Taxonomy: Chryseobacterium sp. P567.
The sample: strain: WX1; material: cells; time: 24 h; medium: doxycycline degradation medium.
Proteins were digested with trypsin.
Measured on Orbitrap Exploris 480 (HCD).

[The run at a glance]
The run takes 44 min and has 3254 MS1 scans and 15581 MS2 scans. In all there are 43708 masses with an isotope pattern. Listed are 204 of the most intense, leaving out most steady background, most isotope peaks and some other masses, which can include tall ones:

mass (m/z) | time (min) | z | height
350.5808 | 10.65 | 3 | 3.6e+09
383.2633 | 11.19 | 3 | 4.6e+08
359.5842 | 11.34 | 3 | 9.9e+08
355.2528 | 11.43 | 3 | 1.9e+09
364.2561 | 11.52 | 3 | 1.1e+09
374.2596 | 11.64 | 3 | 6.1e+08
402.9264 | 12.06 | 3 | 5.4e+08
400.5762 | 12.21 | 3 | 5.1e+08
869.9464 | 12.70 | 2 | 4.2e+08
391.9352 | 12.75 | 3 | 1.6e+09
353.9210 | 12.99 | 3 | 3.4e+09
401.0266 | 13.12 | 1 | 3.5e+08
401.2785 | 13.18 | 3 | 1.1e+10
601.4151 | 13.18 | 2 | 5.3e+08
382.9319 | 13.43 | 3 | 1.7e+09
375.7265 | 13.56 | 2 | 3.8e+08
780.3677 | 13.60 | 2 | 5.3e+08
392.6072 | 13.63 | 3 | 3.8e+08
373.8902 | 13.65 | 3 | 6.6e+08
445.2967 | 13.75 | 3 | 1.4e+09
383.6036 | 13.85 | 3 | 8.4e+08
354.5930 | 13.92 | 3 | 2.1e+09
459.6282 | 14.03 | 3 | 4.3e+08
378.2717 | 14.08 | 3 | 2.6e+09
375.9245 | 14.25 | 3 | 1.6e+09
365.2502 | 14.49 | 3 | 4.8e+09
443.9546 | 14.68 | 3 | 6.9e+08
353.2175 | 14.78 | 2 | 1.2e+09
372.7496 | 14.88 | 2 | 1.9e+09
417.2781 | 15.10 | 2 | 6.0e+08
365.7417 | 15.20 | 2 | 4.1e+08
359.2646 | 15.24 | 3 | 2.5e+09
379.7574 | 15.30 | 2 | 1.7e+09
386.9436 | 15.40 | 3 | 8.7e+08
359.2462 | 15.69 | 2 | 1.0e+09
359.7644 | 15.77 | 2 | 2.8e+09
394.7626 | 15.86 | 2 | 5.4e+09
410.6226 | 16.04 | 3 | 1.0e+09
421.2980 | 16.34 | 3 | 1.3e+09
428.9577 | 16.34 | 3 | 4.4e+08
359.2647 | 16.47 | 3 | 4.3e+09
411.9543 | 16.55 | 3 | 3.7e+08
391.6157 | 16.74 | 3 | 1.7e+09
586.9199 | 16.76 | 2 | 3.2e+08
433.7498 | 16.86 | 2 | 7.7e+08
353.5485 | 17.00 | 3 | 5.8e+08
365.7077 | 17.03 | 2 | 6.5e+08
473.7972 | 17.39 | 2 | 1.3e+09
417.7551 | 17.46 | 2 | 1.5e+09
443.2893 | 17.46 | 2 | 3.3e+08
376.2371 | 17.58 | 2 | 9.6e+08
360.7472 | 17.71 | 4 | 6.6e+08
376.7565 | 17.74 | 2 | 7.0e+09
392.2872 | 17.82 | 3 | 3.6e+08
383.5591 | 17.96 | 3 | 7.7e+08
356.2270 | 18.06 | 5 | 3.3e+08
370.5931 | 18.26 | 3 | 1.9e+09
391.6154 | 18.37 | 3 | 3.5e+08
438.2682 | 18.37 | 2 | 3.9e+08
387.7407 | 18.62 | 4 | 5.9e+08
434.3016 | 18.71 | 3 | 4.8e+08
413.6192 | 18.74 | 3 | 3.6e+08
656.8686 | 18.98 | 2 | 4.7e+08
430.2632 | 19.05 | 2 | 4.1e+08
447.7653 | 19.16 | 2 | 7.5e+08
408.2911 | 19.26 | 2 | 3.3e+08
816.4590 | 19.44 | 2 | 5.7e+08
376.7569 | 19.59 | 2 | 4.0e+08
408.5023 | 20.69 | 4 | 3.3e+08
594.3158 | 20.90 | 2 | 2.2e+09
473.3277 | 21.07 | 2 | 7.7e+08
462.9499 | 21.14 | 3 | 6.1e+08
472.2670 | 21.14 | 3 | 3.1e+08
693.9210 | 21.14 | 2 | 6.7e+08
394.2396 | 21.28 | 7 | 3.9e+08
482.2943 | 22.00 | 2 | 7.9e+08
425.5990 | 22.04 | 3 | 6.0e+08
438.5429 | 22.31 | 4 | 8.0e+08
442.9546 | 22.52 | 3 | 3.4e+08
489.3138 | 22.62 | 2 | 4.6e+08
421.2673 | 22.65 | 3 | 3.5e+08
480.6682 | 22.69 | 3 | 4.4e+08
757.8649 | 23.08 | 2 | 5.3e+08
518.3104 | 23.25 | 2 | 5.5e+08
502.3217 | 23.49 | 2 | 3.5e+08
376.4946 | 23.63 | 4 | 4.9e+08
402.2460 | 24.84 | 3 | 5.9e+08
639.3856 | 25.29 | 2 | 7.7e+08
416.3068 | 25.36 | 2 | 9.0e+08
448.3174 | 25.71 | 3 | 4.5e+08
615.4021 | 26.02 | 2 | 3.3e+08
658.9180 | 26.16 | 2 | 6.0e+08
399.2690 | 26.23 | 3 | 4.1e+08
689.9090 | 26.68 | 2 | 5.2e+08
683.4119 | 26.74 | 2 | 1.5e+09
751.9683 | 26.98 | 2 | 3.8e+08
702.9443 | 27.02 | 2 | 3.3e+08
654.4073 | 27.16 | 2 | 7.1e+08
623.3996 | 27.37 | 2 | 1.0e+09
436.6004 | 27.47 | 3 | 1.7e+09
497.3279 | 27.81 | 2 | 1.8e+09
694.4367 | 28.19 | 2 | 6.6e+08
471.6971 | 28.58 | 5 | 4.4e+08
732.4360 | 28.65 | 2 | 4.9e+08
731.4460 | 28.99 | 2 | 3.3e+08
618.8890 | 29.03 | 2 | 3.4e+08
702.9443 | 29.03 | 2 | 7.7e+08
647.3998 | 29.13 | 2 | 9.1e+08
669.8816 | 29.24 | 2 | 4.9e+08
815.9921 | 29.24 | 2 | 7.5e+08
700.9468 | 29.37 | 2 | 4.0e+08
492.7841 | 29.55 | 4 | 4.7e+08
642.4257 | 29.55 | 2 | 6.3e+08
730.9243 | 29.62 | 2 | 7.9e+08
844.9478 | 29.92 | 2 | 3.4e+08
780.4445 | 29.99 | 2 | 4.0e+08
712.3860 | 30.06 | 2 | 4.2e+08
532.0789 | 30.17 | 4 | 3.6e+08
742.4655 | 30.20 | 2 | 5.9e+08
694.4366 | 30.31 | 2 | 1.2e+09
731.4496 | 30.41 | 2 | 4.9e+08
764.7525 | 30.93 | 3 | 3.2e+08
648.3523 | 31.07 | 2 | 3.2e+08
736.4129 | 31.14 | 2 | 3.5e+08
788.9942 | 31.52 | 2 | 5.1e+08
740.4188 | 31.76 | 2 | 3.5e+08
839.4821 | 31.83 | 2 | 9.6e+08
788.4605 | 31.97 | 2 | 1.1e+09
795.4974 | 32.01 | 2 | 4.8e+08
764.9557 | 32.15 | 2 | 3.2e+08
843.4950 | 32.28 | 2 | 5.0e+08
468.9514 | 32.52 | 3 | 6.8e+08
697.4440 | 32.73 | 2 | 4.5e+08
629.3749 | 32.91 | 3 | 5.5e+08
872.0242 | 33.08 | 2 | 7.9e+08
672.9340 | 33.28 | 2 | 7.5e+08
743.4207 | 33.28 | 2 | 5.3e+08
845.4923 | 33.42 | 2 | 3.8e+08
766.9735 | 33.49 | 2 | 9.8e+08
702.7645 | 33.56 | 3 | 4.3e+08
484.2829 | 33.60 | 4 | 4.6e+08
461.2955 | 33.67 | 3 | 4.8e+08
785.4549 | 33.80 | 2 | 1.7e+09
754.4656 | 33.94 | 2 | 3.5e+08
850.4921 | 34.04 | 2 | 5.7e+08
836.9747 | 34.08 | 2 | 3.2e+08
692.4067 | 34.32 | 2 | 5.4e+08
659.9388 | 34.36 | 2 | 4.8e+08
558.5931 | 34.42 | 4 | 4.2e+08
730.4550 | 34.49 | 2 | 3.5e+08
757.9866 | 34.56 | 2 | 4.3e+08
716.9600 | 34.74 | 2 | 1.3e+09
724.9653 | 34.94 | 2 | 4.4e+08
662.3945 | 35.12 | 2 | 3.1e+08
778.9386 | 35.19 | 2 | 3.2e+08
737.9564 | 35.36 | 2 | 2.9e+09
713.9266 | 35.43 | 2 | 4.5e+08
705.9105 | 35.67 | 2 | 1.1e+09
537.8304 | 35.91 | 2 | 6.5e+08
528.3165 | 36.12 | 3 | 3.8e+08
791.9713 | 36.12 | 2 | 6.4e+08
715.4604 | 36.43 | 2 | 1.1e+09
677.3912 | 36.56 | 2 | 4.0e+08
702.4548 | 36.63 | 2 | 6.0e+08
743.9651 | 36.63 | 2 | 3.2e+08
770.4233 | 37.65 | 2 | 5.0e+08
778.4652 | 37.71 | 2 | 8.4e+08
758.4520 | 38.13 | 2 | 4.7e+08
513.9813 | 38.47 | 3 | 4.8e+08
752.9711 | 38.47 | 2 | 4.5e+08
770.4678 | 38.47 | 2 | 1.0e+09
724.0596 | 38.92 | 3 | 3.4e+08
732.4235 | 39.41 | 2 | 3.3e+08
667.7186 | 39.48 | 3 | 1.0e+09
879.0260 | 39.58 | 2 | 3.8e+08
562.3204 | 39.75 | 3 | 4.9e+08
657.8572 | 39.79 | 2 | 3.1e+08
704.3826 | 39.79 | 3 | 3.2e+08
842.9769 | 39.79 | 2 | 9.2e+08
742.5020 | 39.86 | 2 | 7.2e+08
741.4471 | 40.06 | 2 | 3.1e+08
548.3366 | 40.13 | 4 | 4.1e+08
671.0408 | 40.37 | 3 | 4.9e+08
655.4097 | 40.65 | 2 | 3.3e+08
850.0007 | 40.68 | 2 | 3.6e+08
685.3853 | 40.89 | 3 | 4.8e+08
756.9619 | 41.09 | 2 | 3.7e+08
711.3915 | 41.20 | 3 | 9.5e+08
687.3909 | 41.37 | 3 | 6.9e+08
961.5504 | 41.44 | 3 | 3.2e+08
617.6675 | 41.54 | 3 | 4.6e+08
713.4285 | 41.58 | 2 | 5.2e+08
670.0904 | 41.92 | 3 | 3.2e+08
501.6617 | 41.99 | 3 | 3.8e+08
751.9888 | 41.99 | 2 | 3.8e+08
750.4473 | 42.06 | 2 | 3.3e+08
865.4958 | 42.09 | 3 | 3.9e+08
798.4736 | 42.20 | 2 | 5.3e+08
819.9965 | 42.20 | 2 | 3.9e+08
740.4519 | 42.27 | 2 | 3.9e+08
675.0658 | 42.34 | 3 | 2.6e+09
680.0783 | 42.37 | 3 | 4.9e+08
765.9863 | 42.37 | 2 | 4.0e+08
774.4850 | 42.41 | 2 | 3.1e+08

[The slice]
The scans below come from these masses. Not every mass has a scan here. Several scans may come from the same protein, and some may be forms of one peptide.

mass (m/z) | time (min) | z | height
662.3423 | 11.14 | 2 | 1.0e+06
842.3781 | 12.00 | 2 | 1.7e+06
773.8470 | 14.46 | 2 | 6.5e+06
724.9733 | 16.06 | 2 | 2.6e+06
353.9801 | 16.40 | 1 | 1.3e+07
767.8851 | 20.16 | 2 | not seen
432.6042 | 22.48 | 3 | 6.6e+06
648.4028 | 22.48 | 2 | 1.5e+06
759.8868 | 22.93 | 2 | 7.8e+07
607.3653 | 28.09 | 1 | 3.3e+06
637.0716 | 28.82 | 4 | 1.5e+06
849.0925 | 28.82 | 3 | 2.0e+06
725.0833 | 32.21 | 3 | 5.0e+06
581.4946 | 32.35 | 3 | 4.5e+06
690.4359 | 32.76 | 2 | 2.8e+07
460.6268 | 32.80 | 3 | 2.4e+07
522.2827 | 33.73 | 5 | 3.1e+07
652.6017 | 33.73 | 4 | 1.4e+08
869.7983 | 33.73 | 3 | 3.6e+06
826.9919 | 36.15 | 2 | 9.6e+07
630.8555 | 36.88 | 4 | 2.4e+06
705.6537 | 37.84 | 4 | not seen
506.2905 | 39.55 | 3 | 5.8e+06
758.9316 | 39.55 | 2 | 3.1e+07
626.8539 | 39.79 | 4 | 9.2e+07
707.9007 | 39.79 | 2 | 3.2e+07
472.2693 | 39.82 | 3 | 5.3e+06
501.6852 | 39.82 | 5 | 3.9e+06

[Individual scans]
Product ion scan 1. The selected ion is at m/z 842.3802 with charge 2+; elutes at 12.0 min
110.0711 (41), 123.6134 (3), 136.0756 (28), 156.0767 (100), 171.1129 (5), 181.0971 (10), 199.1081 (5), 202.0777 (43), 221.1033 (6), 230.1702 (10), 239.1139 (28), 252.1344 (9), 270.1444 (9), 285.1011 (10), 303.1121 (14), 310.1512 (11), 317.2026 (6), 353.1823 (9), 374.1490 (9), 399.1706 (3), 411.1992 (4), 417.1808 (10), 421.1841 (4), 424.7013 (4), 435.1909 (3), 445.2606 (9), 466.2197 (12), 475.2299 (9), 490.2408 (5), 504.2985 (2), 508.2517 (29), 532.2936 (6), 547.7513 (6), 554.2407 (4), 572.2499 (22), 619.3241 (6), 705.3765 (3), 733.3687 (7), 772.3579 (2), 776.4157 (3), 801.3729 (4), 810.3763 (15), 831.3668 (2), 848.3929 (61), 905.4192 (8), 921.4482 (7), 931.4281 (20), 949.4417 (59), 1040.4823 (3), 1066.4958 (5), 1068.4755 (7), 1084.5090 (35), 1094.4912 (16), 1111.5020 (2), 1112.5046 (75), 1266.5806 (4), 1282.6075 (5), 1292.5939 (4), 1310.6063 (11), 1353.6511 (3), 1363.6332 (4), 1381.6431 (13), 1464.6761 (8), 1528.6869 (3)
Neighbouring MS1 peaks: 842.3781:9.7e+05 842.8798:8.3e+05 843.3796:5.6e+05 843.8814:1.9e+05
Best hit: (+229.16)-SQSSNDTYPTAM(+15.99)H (very strong, 99%)
From: Fumarate hydratase class II (fumC, A0A411DP64, Chryseobacterium indologenes)
Peak labels:
ion	m/z
H immonium	110.0711
Y immonium	136.0756
y1	156.0767
internal PT-28	171.1129
internal PT-18	181.0971
internal PT	199.1081
whole tag	230.1702
y2-64	239.1139
internal PTA-18	252.1344
internal PTA	270.1444
y2-18	285.1011
y2	303.1121
y3-64	310.1512
b1	317.2026
y3	374.1490
y4-64	411.1992
internal PTAM(+15.99)	417.1808
b2	445.2606
a3	504.2985
y5-64	508.2517
b3	532.2936
y5-18	554.2407
y5	572.2499
b4	619.3241
a5	705.3765
b5	733.3687
y7-64	772.3579
precursor-64^2	810.3763
b6-17	831.3668
b6	848.3929
a7	921.4482
b7-18	931.4281
b7	949.4417
a8	1084.5090
b8-18	1094.4912
b8	1112.5046
a10	1282.6075
b10-18	1292.5939
b10	1310.6063
a11	1353.6511
b11-18	1363.6332
b11	1381.6431
b12-64	1464.6761
b12	1528.6869

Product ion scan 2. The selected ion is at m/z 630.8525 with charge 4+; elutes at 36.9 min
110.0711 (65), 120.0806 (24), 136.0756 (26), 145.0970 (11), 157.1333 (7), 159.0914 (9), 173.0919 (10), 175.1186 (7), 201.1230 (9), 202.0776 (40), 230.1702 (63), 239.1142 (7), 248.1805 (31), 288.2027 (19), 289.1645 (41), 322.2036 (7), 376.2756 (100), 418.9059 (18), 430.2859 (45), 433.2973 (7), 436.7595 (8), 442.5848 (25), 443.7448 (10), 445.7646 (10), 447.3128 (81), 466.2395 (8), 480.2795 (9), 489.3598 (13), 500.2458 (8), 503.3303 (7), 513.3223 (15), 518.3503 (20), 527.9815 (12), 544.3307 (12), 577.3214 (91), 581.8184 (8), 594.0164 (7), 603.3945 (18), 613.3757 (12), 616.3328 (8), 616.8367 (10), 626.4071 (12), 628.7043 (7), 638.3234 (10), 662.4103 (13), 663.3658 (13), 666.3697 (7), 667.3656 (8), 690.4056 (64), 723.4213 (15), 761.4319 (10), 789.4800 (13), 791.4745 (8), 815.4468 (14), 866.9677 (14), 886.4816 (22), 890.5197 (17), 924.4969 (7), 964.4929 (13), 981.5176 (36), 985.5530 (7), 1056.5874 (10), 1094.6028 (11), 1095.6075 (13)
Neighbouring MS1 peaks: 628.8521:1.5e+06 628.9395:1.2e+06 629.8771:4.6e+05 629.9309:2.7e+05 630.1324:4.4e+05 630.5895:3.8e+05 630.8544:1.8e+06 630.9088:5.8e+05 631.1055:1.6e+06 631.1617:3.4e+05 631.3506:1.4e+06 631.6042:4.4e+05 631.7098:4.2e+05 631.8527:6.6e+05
Best hit: (+229.16)-SLM(+15.99)LVTALNTHIGYENAAK(+229.16) (very strong, 99%)
From: Fumarate hydratase class II (fumC, A0A411DP64, Chryseobacterium indologenes)
Peak labels:
ion	m/z
H immonium	110.0711
Y immonium	136.0756
internal TA-28	145.0970
internal TA	173.0919
internal VT	201.1230
whole tag	230.1702
internal TH	239.1142
y1	376.2756
b2	430.2859
y2	447.3128
internal LNTH	466.2395
b3-64	513.3223
y3	518.3503
b3	577.3214
y9^2	616.3328
y9^2 M+1	616.8367
b4-64	626.4071
a4	662.4103
b4	690.4056
y5	761.4319
b5	789.4800
b6	890.5197
y6	924.4969
y7-17	964.4929
y7	981.5176
y8	1094.6028
y8 M+1	1095.6075

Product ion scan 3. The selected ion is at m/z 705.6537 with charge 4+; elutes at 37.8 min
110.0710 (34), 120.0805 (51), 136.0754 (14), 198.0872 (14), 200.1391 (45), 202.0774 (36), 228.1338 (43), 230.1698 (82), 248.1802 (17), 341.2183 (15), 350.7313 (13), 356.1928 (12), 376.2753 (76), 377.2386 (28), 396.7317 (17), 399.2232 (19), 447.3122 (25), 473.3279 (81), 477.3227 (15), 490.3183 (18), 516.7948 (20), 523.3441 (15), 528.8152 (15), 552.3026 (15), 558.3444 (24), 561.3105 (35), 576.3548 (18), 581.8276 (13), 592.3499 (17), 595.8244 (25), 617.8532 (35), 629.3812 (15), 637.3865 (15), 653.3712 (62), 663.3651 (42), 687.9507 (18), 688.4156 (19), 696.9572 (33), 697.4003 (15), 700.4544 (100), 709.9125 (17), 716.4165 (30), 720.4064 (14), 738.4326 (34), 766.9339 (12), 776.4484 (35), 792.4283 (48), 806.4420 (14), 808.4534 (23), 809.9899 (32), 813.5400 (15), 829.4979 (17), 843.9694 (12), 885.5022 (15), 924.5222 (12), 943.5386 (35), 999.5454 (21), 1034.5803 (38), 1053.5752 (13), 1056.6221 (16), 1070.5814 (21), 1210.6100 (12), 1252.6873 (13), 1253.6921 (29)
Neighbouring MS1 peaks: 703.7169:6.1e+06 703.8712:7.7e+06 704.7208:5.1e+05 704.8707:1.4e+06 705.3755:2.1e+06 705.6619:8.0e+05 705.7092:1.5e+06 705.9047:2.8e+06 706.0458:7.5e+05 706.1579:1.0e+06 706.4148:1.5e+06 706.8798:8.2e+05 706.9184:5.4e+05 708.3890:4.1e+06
Best hit: (+229.16)-NTLPHLSELALGGTAVGTGLNTPK(+229.16) (strong, 90%)
From: Fumarate hydratase class II (fumC, A0A411DP64, Chryseobacterium indologenes)
Peak labels:
ion	m/z
H immonium	110.0710
internal LGG	228.1338
whole tag	230.1698
y1	376.2753
b5^2	396.7317
y2	473.3279
b8-18^2	552.3026
b3	558.3444
b8^2	561.3105
b9^2	617.8532
b4-18	637.3865
b10^2	653.3712
y4	688.4156
b11^2	709.9125
b13^2	766.9339
b14-18^2	808.4534
b15-18^2	843.9694

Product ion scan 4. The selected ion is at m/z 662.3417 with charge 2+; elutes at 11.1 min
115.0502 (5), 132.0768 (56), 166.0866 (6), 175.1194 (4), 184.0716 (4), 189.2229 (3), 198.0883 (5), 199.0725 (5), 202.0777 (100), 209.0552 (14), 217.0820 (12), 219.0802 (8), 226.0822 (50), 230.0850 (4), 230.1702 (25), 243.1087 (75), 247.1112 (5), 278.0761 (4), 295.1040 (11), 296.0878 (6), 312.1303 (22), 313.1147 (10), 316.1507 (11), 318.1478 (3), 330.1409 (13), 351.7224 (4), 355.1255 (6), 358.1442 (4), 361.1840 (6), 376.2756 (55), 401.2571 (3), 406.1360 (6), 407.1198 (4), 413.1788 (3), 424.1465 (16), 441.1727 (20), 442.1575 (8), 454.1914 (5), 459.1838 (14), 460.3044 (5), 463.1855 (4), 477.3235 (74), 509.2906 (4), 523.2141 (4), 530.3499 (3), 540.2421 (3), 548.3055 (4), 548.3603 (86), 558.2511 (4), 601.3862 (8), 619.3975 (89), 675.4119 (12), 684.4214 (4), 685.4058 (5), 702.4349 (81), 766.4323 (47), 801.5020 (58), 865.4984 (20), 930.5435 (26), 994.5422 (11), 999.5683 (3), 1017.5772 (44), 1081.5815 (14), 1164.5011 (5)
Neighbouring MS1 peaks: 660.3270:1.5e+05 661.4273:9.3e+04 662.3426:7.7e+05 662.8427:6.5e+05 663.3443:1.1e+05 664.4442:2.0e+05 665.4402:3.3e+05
Best hit: NQSEVM(+15.99)AATK(+229.16) (very strong, 99%)
From: Probable malate:quinone oxidoreductase (mqo, A0A411DPT8, Chryseobacterium indologenes)
Peak labels:
ion	m/z
internal SE-18	199.0725
internal SE	217.0820
internal M(+15.99)A	219.0802
b2-17	226.0822
whole tag	230.1702
b2	243.1087
internal VM(+15.99)	247.1112
b3-18	312.1303
b3-17	313.1147
internal SEV	316.1507
internal VM(+15.99)A	318.1478
b3	330.1409
y1	376.2756
b4-18	441.1727
b4-17	442.1575
b4	459.1838
internal SEVM(+15.99)	463.1855
y2	477.3235
y3-18	530.3499
b5-18	540.2421
y3	548.3603
b5	558.2511
y4-18	601.3862
y4	619.3975
y5-64	702.4349
y5	766.4323
y6-64	801.5020
y6	865.4984
y7-64	930.5435
y7	994.5422
y8-64	1017.5772
y8	1081.5815

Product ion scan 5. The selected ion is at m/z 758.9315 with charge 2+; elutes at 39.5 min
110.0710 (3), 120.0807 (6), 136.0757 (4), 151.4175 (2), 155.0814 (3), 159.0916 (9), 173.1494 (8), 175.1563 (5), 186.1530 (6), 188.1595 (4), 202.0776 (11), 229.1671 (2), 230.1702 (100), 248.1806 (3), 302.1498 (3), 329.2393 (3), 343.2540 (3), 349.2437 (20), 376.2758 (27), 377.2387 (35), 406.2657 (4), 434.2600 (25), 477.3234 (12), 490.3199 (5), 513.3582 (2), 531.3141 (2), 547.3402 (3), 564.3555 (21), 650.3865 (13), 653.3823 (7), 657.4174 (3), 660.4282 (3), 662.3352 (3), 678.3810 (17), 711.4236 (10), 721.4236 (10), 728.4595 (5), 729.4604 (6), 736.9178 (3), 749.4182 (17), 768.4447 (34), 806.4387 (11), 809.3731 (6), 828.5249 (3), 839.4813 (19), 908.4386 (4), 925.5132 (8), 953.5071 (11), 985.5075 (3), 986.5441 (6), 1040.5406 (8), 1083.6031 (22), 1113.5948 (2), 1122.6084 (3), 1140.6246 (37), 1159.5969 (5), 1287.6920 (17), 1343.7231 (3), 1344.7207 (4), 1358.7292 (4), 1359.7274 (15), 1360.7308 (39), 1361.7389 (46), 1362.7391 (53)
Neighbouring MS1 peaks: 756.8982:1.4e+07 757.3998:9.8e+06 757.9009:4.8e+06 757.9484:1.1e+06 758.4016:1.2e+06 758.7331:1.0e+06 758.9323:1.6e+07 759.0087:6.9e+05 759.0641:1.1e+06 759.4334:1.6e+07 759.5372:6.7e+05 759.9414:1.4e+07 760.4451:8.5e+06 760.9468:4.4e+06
Best hit: (+229.16)-FGPFAGFSTK(+229.16) (very strong, 99%)
From: Probable malate:quinone oxidoreductase (mqo, A0A411DPT8, Chryseobacterium indologenes)
Peak labels:
ion	m/z
F immonium	120.0807
internal GP	155.0814
whole tag	230.1702
internal GPF	302.1498
a1	349.2437
y1	376.2758
b1	377.2387
a2	406.2657
b2	434.2600
y2	477.3234
b3	531.3141
y3	564.3555
a4	650.3865
b4	678.3810
y4	711.4236
a5	721.4236
b5	749.4182
y5	768.4447
b6	806.4387
y6	839.4813
a7	925.5132
b7	953.5071
y7	986.5441
b8	1040.5406
y8	1083.6031
y9-18	1122.6084
y9	1140.6246

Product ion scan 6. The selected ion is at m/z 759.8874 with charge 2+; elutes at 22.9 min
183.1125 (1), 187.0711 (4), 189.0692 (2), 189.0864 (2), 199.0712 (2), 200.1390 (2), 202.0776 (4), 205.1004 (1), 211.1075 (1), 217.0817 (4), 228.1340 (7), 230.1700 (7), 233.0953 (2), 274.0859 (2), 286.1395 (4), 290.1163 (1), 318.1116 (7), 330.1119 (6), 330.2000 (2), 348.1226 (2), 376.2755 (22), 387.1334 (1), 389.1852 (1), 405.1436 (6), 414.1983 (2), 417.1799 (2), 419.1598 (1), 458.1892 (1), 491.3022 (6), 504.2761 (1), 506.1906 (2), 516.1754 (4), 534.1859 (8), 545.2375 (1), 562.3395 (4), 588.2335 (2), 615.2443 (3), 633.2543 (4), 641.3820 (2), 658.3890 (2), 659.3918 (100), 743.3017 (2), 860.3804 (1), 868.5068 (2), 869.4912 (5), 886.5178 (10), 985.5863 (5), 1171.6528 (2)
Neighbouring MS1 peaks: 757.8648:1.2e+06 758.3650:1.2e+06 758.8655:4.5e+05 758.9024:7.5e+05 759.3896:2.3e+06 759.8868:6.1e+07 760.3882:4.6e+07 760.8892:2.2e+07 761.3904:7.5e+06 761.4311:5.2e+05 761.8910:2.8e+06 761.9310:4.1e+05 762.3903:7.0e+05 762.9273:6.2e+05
Best hit: DTMGEVQVPADK(+229.16) (very strong, 99%)
From: Fumarate hydratase class II (fumC, A0A411DP64, Chryseobacterium indologenes)
Peak labels:
ion	m/z
internal GE	187.0711
internal MG	189.0692
a2	189.0864
b2-18	199.0712
internal VQ-28	200.1390
internal TM-28	205.1004
b2	217.0817
internal VQ	228.1340
whole tag	230.1700
internal TM	233.0953
internal GEV	286.1395
internal TMG	290.1163
internal MGE	318.1116
b3-18	330.1119
b3	348.1226
y1	376.2755
b4-18	387.1334
b4	405.1436
internal GEVQ	414.1983
internal MGEV	417.1799
internal TMGE	419.1598
y2	491.3022
a5	506.1906
b5-18	516.1754
b5	534.1859
y3	562.3395
b6-18	615.2443
b6	633.2543
y4-18	641.3820
y4	659.3918
b7-18	743.3017
b8	860.3804
y6-18	868.5068
y6-17	869.4912
y6	886.5178
y7	985.5863
y9	1171.6528

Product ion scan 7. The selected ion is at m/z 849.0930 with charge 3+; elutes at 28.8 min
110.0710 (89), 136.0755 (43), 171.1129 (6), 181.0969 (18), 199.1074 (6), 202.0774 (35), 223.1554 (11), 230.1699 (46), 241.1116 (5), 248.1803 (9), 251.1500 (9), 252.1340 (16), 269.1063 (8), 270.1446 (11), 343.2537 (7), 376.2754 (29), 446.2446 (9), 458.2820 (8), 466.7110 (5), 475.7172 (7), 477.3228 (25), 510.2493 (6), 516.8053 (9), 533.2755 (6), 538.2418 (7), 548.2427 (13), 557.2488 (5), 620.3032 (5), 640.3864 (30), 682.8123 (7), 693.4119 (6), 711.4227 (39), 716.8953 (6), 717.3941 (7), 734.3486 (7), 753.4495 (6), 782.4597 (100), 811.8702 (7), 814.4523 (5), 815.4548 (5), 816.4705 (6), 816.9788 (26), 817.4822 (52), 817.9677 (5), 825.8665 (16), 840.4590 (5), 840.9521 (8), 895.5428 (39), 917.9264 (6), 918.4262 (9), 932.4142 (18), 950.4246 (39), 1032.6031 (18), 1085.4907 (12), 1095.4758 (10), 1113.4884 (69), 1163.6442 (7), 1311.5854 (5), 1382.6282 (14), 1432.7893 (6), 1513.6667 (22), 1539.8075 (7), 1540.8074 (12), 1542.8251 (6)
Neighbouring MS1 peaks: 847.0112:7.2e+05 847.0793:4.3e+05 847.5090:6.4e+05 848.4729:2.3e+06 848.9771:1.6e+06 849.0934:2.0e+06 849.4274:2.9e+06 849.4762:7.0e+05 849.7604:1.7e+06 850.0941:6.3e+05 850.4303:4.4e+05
Best hit: (+229.16)-SQ(+0.98)SSNDTYPTAMHIAAYTK(+229.16) (very strong, 98%)
From: Fumarate hydratase class II (fumC, A0A411DP64, Chryseobacterium indologenes)
Peak labels:
ion	m/z
H immonium	110.0710
Y immonium	136.0755
internal PT-28	171.1129
internal PT-18	181.0969
internal PT	199.1074
internal HI-28	223.1554
whole tag	230.1699
internal MH-28	241.1116
internal HI	251.1500
internal PTA-18	252.1340
internal MH	269.1063
internal PTA	270.1446
y1	376.2754
b2	446.2446
y2	477.3228
y7^2	516.8053
b3	533.2755
internal PTAMH	538.2418
b4	620.3032
y3	640.3864
y4-18	693.4119
y4	711.4227
y11^2	716.8953
y11^2 M+1	717.3941
b5	734.3486
y5	782.4597
b13^2	825.8665
y6	895.5428
b15^2	917.9264
b15^2 M+1	918.4262
b7-18	932.4142
b7	950.4246
y7	1032.6031
b18^2	1085.4907
b8-18	1095.4758
b8	1113.4884
y8	1163.6442
b10	1311.5854
b11	1382.6282
y11	1432.7893
b12	1513.6667

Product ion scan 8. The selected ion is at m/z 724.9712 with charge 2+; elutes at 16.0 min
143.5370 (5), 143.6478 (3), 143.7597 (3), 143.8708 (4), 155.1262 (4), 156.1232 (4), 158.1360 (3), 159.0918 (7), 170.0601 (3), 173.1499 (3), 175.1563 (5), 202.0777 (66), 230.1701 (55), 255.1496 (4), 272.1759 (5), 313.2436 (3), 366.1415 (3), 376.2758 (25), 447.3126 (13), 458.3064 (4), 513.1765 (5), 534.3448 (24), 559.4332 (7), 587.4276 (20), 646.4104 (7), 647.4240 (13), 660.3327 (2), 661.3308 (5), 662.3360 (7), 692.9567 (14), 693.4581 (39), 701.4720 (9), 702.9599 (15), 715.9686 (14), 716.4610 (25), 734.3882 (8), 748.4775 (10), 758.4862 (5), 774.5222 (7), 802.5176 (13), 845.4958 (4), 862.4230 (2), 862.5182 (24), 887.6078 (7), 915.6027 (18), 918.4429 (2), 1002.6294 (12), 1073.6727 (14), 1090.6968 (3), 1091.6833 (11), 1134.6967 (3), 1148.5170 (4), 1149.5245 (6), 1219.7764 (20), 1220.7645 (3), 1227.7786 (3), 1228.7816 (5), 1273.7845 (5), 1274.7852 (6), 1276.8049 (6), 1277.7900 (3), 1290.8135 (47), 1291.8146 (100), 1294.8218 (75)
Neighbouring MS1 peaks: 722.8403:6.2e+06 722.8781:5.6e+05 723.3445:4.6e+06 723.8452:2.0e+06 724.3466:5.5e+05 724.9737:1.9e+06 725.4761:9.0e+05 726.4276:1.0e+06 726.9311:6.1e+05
Best hit: (+229.16)-K(+229.16)NTISAK(+229.16) (strong, 90%)
From: a variant or close relative of Fumarate hydratase class II (fumC, A0A411DP64, Chryseobacterium indologenes)
Peak labels:
ion	m/z
whole tag	230.1701
y1	376.2758
y2	447.3126
b4^2	458.3064
y3	534.3448
a1	559.4332
b1	587.4276
y4	647.4240
b2	701.4720
precursor-18^2	715.9686
precursor-17^2	716.4610
y5	748.4775
a3	774.5222
b3	802.5176
y6-17	845.4958
y6	862.5182
a4	887.6078
b4	915.6027
b5	1002.6294
b6	1073.6727

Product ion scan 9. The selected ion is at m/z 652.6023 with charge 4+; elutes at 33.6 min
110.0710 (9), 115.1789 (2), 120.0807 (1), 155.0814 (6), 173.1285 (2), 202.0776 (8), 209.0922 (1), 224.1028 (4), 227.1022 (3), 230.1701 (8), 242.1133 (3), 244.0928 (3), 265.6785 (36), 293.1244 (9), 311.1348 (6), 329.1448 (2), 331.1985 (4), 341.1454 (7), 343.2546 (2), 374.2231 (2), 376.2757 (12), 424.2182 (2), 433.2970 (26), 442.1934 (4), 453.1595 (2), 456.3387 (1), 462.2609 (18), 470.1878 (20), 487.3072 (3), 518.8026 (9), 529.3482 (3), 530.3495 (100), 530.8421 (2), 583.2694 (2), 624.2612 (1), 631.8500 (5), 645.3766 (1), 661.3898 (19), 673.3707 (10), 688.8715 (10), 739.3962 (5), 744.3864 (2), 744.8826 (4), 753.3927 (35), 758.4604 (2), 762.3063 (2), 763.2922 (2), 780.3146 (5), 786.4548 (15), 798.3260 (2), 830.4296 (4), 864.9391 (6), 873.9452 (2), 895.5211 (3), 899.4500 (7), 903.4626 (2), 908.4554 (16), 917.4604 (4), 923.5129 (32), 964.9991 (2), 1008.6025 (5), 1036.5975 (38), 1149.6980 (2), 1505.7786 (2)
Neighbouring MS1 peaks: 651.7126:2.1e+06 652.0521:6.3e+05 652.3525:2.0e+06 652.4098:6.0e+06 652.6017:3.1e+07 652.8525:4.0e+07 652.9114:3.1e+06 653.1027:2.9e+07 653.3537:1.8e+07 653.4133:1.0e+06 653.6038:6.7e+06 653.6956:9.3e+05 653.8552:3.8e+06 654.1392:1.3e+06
Best hit: (+229.16)-SGIGEIHIPENEPGSSIMPGK(+229.16) (very strong, 99%)
From: Fumarate hydratase class II (fumC, A0A411DP64, Chryseobacterium indologenes)
Peak labels:
ion	m/z
H immonium	110.0710
internal PG	155.0814
internal PE-18	209.0922
internal PGS-18	224.1028
internal PE	227.1022
whole tag	230.1701
internal PGS	242.1133
internal EN	244.0928
y3^2	265.6785
internal PGSS	329.1448
y4^2	331.1985
internal PEN	341.1454
b2	374.2231
y1	376.2757
y2	433.2970
b7^2	462.2609
internal PENE	470.1878
b3	487.3072
b8^2	518.8026
y3	530.3495
internal PENEPG	624.2612
b10^2	631.8500
a5	645.3766
y4	661.3898
b5	673.3707
b11^2	688.8715
b12-18^2	744.3864
b12-17^2	744.8826
b12^2	753.3927
a6	758.4604
b6	786.4548
b14^2	830.4296
b15-18^2	864.9391
b15^2	873.9452
a7	895.5211
b16-18^2	908.4554
b16^2	917.4604
b7	923.5129
b17-18^2	964.9991
a8	1008.6025
b8	1036.5975
b12	1505.7786

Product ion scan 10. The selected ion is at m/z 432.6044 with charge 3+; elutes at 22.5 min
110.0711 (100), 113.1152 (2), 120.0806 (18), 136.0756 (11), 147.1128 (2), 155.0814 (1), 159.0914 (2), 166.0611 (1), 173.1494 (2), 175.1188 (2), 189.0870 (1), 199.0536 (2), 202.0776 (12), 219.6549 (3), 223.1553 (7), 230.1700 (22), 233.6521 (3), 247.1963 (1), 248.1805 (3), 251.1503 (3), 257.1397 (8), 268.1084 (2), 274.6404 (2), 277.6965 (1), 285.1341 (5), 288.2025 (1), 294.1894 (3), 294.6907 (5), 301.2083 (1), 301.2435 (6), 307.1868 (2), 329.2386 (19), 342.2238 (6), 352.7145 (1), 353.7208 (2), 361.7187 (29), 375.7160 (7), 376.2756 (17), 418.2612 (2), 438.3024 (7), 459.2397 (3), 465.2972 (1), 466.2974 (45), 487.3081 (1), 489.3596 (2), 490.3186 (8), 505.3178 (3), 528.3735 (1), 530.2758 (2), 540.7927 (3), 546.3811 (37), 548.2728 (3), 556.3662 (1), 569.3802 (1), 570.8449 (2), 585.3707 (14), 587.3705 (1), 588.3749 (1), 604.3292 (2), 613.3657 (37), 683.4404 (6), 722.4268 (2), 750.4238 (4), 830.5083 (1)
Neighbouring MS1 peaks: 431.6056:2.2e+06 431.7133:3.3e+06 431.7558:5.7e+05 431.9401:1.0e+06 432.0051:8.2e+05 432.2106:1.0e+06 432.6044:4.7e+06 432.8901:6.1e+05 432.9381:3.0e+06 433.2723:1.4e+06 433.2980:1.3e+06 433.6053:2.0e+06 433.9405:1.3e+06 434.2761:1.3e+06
Best hit: (+229.16)-VHFHIGK(+229.16) (strong, 90%)
From: N-acetyltransferase (EG352_00555, A0AAD0YQC6, Chryseobacterium indologenes)
Peak labels:
ion	m/z
H immonium	110.0711
F immonium	120.0806
internal HI-28	223.1553
whole tag	230.1700
b2^2	233.6521
internal HI	251.1503
internal HF-28	257.1397
internal HF	285.1341
a1	301.2435
b3^2	307.1868
b1	329.2386
y4^2	342.2238
b4^2	375.7160
y1	376.2756
a2	438.3024
b2	466.2974
y3-18	528.3735
y3	546.3811
a3	585.3707
b3	613.3657
y4	683.4404
a4	722.4268
b4	750.4238
y5	830.5083

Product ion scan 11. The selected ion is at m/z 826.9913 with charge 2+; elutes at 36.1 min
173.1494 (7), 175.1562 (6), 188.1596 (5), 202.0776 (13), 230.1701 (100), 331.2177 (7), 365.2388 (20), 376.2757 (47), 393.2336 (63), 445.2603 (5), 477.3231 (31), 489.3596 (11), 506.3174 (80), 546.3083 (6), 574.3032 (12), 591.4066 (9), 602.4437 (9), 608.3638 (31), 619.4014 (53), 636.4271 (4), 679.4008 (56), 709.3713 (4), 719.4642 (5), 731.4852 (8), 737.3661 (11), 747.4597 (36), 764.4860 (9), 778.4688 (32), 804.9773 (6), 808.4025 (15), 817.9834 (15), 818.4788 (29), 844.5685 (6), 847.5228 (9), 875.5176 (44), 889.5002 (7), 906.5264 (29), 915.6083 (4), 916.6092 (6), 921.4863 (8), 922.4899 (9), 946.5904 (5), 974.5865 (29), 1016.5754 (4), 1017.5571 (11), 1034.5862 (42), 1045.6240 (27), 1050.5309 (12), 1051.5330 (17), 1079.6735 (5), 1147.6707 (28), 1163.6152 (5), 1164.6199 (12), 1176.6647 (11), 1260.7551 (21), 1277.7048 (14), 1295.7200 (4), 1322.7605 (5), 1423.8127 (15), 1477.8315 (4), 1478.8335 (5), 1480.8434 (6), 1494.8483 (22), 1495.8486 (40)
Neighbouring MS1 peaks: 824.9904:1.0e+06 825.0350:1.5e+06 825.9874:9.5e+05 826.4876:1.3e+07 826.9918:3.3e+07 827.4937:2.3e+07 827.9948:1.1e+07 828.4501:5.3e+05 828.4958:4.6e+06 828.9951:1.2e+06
Best hit: (+229.16)-YLIQQVAMTK(+229.16) (very strong, 99%)
From: Probable malate:quinone oxidoreductase (mqo, A0A411DPT8, Chryseobacterium indologenes)
Peak labels:
ion	m/z
whole tag	230.1701
a1	365.2388
y1	376.2757
b1	393.2336
y2	477.3231
b2	506.3174
a3	591.4066
y3	608.3638
b3	619.4014
y4	679.4008
a4	719.4642
b4	747.4597
y5	778.4688
precursor-18^2	817.9834
precursor-17^2	818.4788
a5	847.5228
b5	875.5176
y6-17	889.5002
y6	906.5264
a6	946.5904
b6	974.5865
y7-18	1016.5754
y7-17	1017.5571
y7	1034.5862
b7	1045.6240
y8	1147.6707
b8	1176.6647
y9	1260.7551
b9	1277.7048

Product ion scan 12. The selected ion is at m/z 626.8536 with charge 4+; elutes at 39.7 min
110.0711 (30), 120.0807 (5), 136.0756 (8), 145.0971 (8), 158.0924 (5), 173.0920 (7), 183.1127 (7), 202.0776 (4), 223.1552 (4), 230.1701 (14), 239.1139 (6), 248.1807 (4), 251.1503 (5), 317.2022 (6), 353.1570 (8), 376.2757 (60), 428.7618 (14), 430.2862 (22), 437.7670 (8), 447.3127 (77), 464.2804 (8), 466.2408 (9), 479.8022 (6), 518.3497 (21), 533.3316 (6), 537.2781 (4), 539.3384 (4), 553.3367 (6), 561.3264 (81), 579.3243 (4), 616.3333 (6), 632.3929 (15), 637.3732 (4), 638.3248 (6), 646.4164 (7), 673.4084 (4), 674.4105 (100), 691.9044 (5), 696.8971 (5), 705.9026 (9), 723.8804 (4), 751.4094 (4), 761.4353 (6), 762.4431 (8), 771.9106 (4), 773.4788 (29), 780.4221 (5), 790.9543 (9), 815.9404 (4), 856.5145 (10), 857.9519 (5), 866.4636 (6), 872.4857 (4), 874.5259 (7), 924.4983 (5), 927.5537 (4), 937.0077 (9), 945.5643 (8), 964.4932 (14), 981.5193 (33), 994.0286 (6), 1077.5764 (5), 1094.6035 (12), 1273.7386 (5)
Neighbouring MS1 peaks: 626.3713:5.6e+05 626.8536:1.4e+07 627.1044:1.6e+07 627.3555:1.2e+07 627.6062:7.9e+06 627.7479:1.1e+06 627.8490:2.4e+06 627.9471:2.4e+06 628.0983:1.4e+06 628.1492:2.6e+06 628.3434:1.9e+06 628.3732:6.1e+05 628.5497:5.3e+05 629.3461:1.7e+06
Relative to scan 2, this peptide measures about 16.00 Da lighter. Shared peaks include that scan's y1, y2, y3, y5, y6, y7, y8 and y9^2. Moved by the same mass: scan 2's b3 to 561.3264, b4 to 674.4105, b5 to 773.4788, b6 to 874.5259.
Best hit: (+229.16)-SLMLVTALNTHIGYENAAK(+229.16) (very strong, 99%)
From: Fumarate hydratase class II (fumC, A0A411DP64, Chryseobacterium indologenes)
Peak labels:
ion	m/z
H immonium	110.0711
Y immonium	136.0756
internal TA-28	145.0971
internal TA	173.0920
internal HI-28	223.1552
whole tag	230.1701
internal TH	239.1139
internal HI	251.1503
b1	317.2022
internal NTH	353.1570
y1	376.2757
b2	430.2862
y2	447.3127
internal LNTH	466.2408
y3	518.3497
a3	533.3316
b3	561.3264
y9^2	616.3333
y4	632.3929
a4	646.4164
b4	674.4105
b11-18^2	696.8971
b11^2	705.9026
y11^2	723.8804
y5	761.4353
b12^2	762.4431
y12-17^2	771.9106
b5	773.4788
y12^2	780.4221
b13^2	790.9543
y13^2	815.9404
b6-18	856.5145
y14-17^2	857.9519
y14^2	866.4636
b14^2	872.4857
b6	874.5259
y6	924.4983
b7-18	927.5537
b15^2	937.0077
b7	945.5643
y7-17	964.4932
y7	981.5193
b16^2	994.0286
y8-17	1077.5764
y8	1094.6035
b10	1273.7386

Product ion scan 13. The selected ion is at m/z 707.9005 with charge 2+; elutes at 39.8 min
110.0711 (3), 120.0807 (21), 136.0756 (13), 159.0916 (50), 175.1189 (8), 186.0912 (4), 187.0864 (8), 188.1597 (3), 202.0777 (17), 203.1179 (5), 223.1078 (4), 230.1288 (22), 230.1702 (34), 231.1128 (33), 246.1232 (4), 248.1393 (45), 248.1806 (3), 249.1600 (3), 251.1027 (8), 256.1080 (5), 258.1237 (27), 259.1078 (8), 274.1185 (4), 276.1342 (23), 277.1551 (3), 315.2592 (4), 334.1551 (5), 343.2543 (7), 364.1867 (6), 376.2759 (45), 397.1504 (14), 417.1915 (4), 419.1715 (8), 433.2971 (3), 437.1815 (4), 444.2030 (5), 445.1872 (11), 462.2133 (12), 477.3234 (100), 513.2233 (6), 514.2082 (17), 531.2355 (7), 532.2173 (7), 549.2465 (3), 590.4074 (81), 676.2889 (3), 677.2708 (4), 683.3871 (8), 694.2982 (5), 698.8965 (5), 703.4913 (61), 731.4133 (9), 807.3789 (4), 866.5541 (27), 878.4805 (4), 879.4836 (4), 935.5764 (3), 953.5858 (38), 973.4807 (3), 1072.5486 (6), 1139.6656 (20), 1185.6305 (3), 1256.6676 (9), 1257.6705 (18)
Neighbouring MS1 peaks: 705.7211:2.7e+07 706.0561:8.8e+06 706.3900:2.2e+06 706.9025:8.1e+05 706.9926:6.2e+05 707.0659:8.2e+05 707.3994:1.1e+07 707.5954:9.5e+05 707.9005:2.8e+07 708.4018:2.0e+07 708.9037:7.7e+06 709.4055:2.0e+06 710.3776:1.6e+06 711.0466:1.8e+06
Best hit: QFWSYLITK(+229.16) (very strong, 99%)
From: a variant or close relative of Probable malate:quinone oxidoreductase (mqo, A0A411DPT8, Chryseobacterium indologenes)
Peak labels:
ion	m/z
F immonium	120.0807
Y immonium	136.0756
W immonium	159.0916
internal SY-28	223.1078
whole tag	230.1702
internal WS-28	246.1232
a2	248.1393
internal YL-28	249.1600
internal SY	251.1027
internal WS-18	256.1080
b2-18	258.1237
b2-17	259.1078
internal WS	274.1185
b2	276.1342
internal YL	277.1551
internal FW	334.1551
internal SYL	364.1867
y1	376.2759
internal WSY-18	419.1715
internal WSY	437.1815
b3-18	444.2030
b3-17	445.1872
b3	462.2133
y2	477.3234
b4-18	531.2355
b4-17	532.2173
b4	549.2465
y3	590.4074
b5-18	694.2982
precursor-18^2	698.8965
y4	703.4913
b6-18	807.3789
y5	866.5541
y6-18	935.5764
y6	953.5858
y7	1139.6656

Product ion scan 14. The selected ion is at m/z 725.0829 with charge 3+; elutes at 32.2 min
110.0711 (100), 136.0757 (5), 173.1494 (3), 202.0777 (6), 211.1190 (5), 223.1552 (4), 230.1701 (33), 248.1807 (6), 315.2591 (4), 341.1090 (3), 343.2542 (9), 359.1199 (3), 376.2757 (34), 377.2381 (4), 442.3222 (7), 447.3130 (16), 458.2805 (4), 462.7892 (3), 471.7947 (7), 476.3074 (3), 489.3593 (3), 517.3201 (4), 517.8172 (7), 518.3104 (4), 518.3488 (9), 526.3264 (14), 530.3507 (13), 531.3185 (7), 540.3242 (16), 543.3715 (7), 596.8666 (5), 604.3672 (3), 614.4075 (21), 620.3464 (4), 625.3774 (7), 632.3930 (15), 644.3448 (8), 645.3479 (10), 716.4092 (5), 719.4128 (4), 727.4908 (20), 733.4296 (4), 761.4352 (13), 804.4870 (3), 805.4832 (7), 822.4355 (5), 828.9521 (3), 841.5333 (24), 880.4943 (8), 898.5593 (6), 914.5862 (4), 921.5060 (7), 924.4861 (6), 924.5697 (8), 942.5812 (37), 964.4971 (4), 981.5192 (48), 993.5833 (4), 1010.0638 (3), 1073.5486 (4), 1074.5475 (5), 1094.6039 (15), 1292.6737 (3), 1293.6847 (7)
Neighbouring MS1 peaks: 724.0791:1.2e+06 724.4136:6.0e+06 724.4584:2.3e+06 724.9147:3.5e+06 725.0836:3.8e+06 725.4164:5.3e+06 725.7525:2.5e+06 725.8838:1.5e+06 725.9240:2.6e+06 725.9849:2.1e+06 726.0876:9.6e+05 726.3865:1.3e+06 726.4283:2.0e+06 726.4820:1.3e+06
Compared with scan 12, this peptide measures about 331.16 Da lighter. The peaks in common include scan 12's y1, y2, y3, y4, y5, y7 and y8. Moved by the same mass: scan 12's b4 to 343.2542 (b1 here), b5 to 442.3222 (b2 here), b6 to 543.3715 (b3 here), b7 to 614.4075 (b4 here), b10 to 942.5812 (b7 here).
Best hit: (+229.16)-LVTALNTHIGYENAAK(+229.16) (very strong, 99%)
From: Fumarate hydratase class II (fumC, A0A411DP64, Chryseobacterium indologenes)
Peak labels:
ion	m/z
H immonium	110.0711
Y immonium	136.0757
whole tag	230.1701
a1	315.2591
b1	343.2542
y1	376.2757
b2	442.3222
y2	447.3130
y3	518.3488
b8-18^2	531.3185
b8^2	540.3242
b3	543.3715
b9^2	596.8666
b4	614.4075
b10^2	625.3774
y4	632.3930
precursor-17^3	719.4128
b5	727.4908
y5	761.4352
b6	841.5333
a7	914.5862
b7-18	924.5697
b7	942.5812
y7-17	964.4971
y7	981.5192
y8	1094.6039

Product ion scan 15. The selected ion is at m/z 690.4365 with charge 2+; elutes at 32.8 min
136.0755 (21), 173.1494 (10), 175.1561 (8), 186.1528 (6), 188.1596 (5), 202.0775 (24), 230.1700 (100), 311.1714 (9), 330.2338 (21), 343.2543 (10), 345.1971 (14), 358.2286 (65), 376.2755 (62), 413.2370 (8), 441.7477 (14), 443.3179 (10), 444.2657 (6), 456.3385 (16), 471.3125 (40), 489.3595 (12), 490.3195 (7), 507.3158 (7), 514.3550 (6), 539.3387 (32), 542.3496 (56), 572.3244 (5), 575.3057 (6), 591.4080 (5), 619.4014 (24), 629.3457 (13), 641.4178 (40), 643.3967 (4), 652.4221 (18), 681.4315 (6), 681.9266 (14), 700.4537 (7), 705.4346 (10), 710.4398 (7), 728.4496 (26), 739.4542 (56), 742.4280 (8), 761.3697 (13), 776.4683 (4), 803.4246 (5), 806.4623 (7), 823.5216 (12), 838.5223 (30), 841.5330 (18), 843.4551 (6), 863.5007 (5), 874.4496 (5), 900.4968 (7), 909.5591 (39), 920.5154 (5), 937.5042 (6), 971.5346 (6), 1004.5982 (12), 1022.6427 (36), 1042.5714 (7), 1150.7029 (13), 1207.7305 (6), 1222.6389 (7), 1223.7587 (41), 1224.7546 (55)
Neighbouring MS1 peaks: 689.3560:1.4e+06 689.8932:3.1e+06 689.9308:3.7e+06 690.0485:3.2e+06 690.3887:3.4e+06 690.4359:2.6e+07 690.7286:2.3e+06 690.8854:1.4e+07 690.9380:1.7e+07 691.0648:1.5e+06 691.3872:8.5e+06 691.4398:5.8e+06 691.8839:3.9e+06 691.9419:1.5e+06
Best hit: (+229.16)-QLAVSLYK(+229.16) (very strong, 99%)
From: Fumarate hydratase class II (fumC, A0A411DP64, Chryseobacterium indologenes)
Peak labels:
ion	m/z
Y immonium	136.0755
whole tag	230.1700
a1	330.2338
b1	358.2286
y1	376.2755
a2	443.3179
b2	471.3125
a3	514.3550
y2	539.3387
b3	542.3496
b4	641.4178
y3	652.4221
precursor-18^2	681.4315
precursor-17^2	681.9266
a5	700.4537
b5-18	710.4398
b5	728.4496
y4	739.4542
b6-18	823.5216
y5	838.5223
b6	841.5330
y6	909.5591
b7	1004.5982
y7	1022.6427

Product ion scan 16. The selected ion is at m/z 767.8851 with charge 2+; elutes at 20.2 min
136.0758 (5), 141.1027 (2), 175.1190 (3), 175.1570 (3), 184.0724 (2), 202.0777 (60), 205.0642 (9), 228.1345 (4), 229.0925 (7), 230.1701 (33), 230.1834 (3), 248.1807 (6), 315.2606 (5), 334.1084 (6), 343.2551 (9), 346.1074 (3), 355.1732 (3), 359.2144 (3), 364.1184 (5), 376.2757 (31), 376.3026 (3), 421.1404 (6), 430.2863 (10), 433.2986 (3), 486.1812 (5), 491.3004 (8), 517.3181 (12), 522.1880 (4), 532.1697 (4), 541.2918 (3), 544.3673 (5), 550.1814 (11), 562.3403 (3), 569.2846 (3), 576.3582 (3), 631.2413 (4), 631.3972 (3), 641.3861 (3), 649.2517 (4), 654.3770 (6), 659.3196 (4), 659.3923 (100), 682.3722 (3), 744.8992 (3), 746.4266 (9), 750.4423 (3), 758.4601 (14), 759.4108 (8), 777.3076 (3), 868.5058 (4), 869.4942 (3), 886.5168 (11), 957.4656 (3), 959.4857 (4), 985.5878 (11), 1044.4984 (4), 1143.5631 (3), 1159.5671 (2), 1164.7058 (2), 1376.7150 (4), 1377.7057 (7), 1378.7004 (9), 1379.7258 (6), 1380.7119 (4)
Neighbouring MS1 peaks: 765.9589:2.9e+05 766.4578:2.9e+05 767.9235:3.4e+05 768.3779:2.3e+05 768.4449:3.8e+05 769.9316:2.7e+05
Relative to scan 6, this peptide measures about 16.00 Da heavier. The peaks in common include that scan's y1, y2, y3, y4, y6 and y7. Moved by the same mass: that scan's b3 to 364.1184, b4 to 421.1404, b5 to 550.1814, b6 to 649.2517.
Best hit: DTM(+15.99)GEVQVPADK(+229.16) (very strong, 99%)
From: Fumarate hydratase class II (fumC, A0A411DP64, Chryseobacterium indologenes)
Peak labels:
ion	m/z
internal M(+15.99)G	205.0642
internal VQ	228.1345
whole tag	230.1701
internal M(+15.99)GE	334.1084
b3-18	346.1074
b3	364.1184
y1	376.2757
b4	421.1404
b5-64	486.1812
y2	491.3004
a5	522.1880
b5-18	532.1697
b5	550.1814
y3	562.3403
b6-18	631.2413
y4-18	641.3861
b6	649.2517
y4	659.3923
y5	758.4601
b7	777.3076
y6-18	868.5058
y6-17	869.4942
y6	886.5168
y7	985.5878

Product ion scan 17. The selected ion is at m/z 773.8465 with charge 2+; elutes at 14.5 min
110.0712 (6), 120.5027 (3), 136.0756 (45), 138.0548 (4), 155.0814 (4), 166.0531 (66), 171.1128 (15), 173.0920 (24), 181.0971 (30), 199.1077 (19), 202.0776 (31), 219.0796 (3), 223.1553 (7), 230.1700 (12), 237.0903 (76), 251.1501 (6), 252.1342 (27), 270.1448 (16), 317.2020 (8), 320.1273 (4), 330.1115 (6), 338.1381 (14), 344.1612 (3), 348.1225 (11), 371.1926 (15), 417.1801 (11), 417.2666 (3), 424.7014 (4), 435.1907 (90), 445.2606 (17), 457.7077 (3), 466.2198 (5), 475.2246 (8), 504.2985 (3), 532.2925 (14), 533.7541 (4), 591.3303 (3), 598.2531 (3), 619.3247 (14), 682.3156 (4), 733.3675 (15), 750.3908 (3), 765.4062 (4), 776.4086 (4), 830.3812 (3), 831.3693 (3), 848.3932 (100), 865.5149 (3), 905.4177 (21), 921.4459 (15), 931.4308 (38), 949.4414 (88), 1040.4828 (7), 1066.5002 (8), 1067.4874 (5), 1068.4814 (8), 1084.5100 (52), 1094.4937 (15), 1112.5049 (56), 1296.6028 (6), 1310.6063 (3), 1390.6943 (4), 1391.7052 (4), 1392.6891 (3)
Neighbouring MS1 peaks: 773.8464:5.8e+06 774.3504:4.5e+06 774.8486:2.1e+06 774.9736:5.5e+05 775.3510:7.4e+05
Relative to scan 1, this peptide measures about 137.07 Da lighter. Shared peaks include scan 1's b2, b3, b4, b5, b6, b7, b8 and b10. Moved by the same mass: that scan's y5 to 435.1907 (y4 here).
Best hit: (+229.16)-SQSSNDTYPTAM(+15.99) (very strong, 99%)
From: Fumarate hydratase class II (fumC, A0A411DP64, Chryseobacterium indologenes)
Peak labels:
ion	m/z
Y immonium	136.0756
y1	166.0531
internal PT-28	171.1128
y2-64	173.0920
internal PT-18	181.0971
internal PT	199.1077
y2-18	219.0796
whole tag	230.1700
y2	237.0903
internal PTA-18	252.1342
internal PTA	270.1448
b1	317.2020
y3-18	320.1273
y3	338.1381
y4-64	371.1926
y4-18	417.1801
a2	417.2666
y4	435.1907
b2	445.2606
a3	504.2985
b3	532.2925
a4	591.3303
y5	598.2531
b4	619.3247
b5	733.3675
b6-18	830.3812
b6-17	831.3693
b6	848.3932
a7	921.4459
b7-18	931.4308
b7	949.4414
a8	1084.5100
b8-18	1094.4937
b8	1112.5049
b10	1310.6063

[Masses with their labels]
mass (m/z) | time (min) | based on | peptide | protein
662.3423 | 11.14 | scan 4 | NQSEVM(+15.99)AATK(+229.16) | mqo
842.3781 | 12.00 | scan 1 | (+229.16)-SQSSNDTYPTAM(+15.99)H | fumC
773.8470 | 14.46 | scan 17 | (+229.16)-SQSSNDTYPTAM(+15.99) | fumC
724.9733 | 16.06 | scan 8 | (+229.16)-K(+229.16)NTISAK(+229.16) | a variant or close relative of fumC
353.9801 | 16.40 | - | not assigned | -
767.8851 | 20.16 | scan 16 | DTM(+15.99)GEVQVPADK(+229.16) | fumC
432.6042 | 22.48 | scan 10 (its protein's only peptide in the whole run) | (+229.16)-VHFHIGK(+229.16) | N-acetyltransferase (A0AAD0YQC6) (rests on one peptide)
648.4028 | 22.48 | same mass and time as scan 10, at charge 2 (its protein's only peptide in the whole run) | (+229.16)-VHFHIGK(+229.16) | N-acetyltransferase (A0AAD0YQC6) (rests on one peptide)
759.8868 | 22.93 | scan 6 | DTMGEVQVPADK(+229.16) | fumC
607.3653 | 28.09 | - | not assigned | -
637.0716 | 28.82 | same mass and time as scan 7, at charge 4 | (+229.16)-SQ(+0.98)SSNDTYPTAMHIAAYTK(+229.16) | fumC
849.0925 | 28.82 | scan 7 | (+229.16)-SQ(+0.98)SSNDTYPTAMHIAAYTK(+229.16) | fumC
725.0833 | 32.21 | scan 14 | (+229.16)-LVTALNTHIGYENAAK(+229.16) | fumC
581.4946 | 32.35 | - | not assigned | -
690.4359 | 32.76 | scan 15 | (+229.16)-QLAVSLYK(+229.16) | fumC
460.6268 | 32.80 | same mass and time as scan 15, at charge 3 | (+229.16)-QLAVSLYK(+229.16) | fumC
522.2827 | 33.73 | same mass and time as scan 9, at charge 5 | (+229.16)-SGIGEIHIPENEPGSSIMPGK(+229.16) | fumC
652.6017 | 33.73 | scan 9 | (+229.16)-SGIGEIHIPENEPGSSIMPGK(+229.16) | fumC
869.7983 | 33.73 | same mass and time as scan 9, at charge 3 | (+229.16)-SGIGEIHIPENEPGSSIMPGK(+229.16) | fumC
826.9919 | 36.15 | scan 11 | (+229.16)-YLIQQVAMTK(+229.16) | mqo
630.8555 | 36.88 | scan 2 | (+229.16)-SLM(+15.99)LVTALNTHIGYENAAK(+229.16) | fumC
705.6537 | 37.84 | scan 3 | (+229.16)-NTLPHLSELALGGTAVGTGLNTPK(+229.16) | fumC
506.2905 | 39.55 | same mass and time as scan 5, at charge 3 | (+229.16)-FGPFAGFSTK(+229.16) | mqo
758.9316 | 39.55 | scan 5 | (+229.16)-FGPFAGFSTK(+229.16) | mqo
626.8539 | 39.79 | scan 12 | (+229.16)-SLMLVTALNTHIGYENAAK(+229.16) | fumC
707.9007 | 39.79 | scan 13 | QFWSYLITK(+229.16) | a variant or close relative of mqo
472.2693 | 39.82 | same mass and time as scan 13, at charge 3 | QFWSYLITK(+229.16) | a variant or close relative of mqo
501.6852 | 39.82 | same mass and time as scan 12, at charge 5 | (+229.16)-SLMLVTALNTHIGYENAAK(+229.16) | fumC

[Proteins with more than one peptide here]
- Scans 1, 2, 3, 6, 7, 8, 9, 12, 14, 15, 16 and 17: 10 peptides of Fumarate hydratase class II (fumC, A0A411DP64, Chryseobacterium indologenes) or of its close relatives.
- Scans 4, 5, 11 and 13: 4 peptides of Probable malate:quinone oxidoreductase (mqo, A0A411DPT8, Chryseobacterium indologenes) or of its close relatives.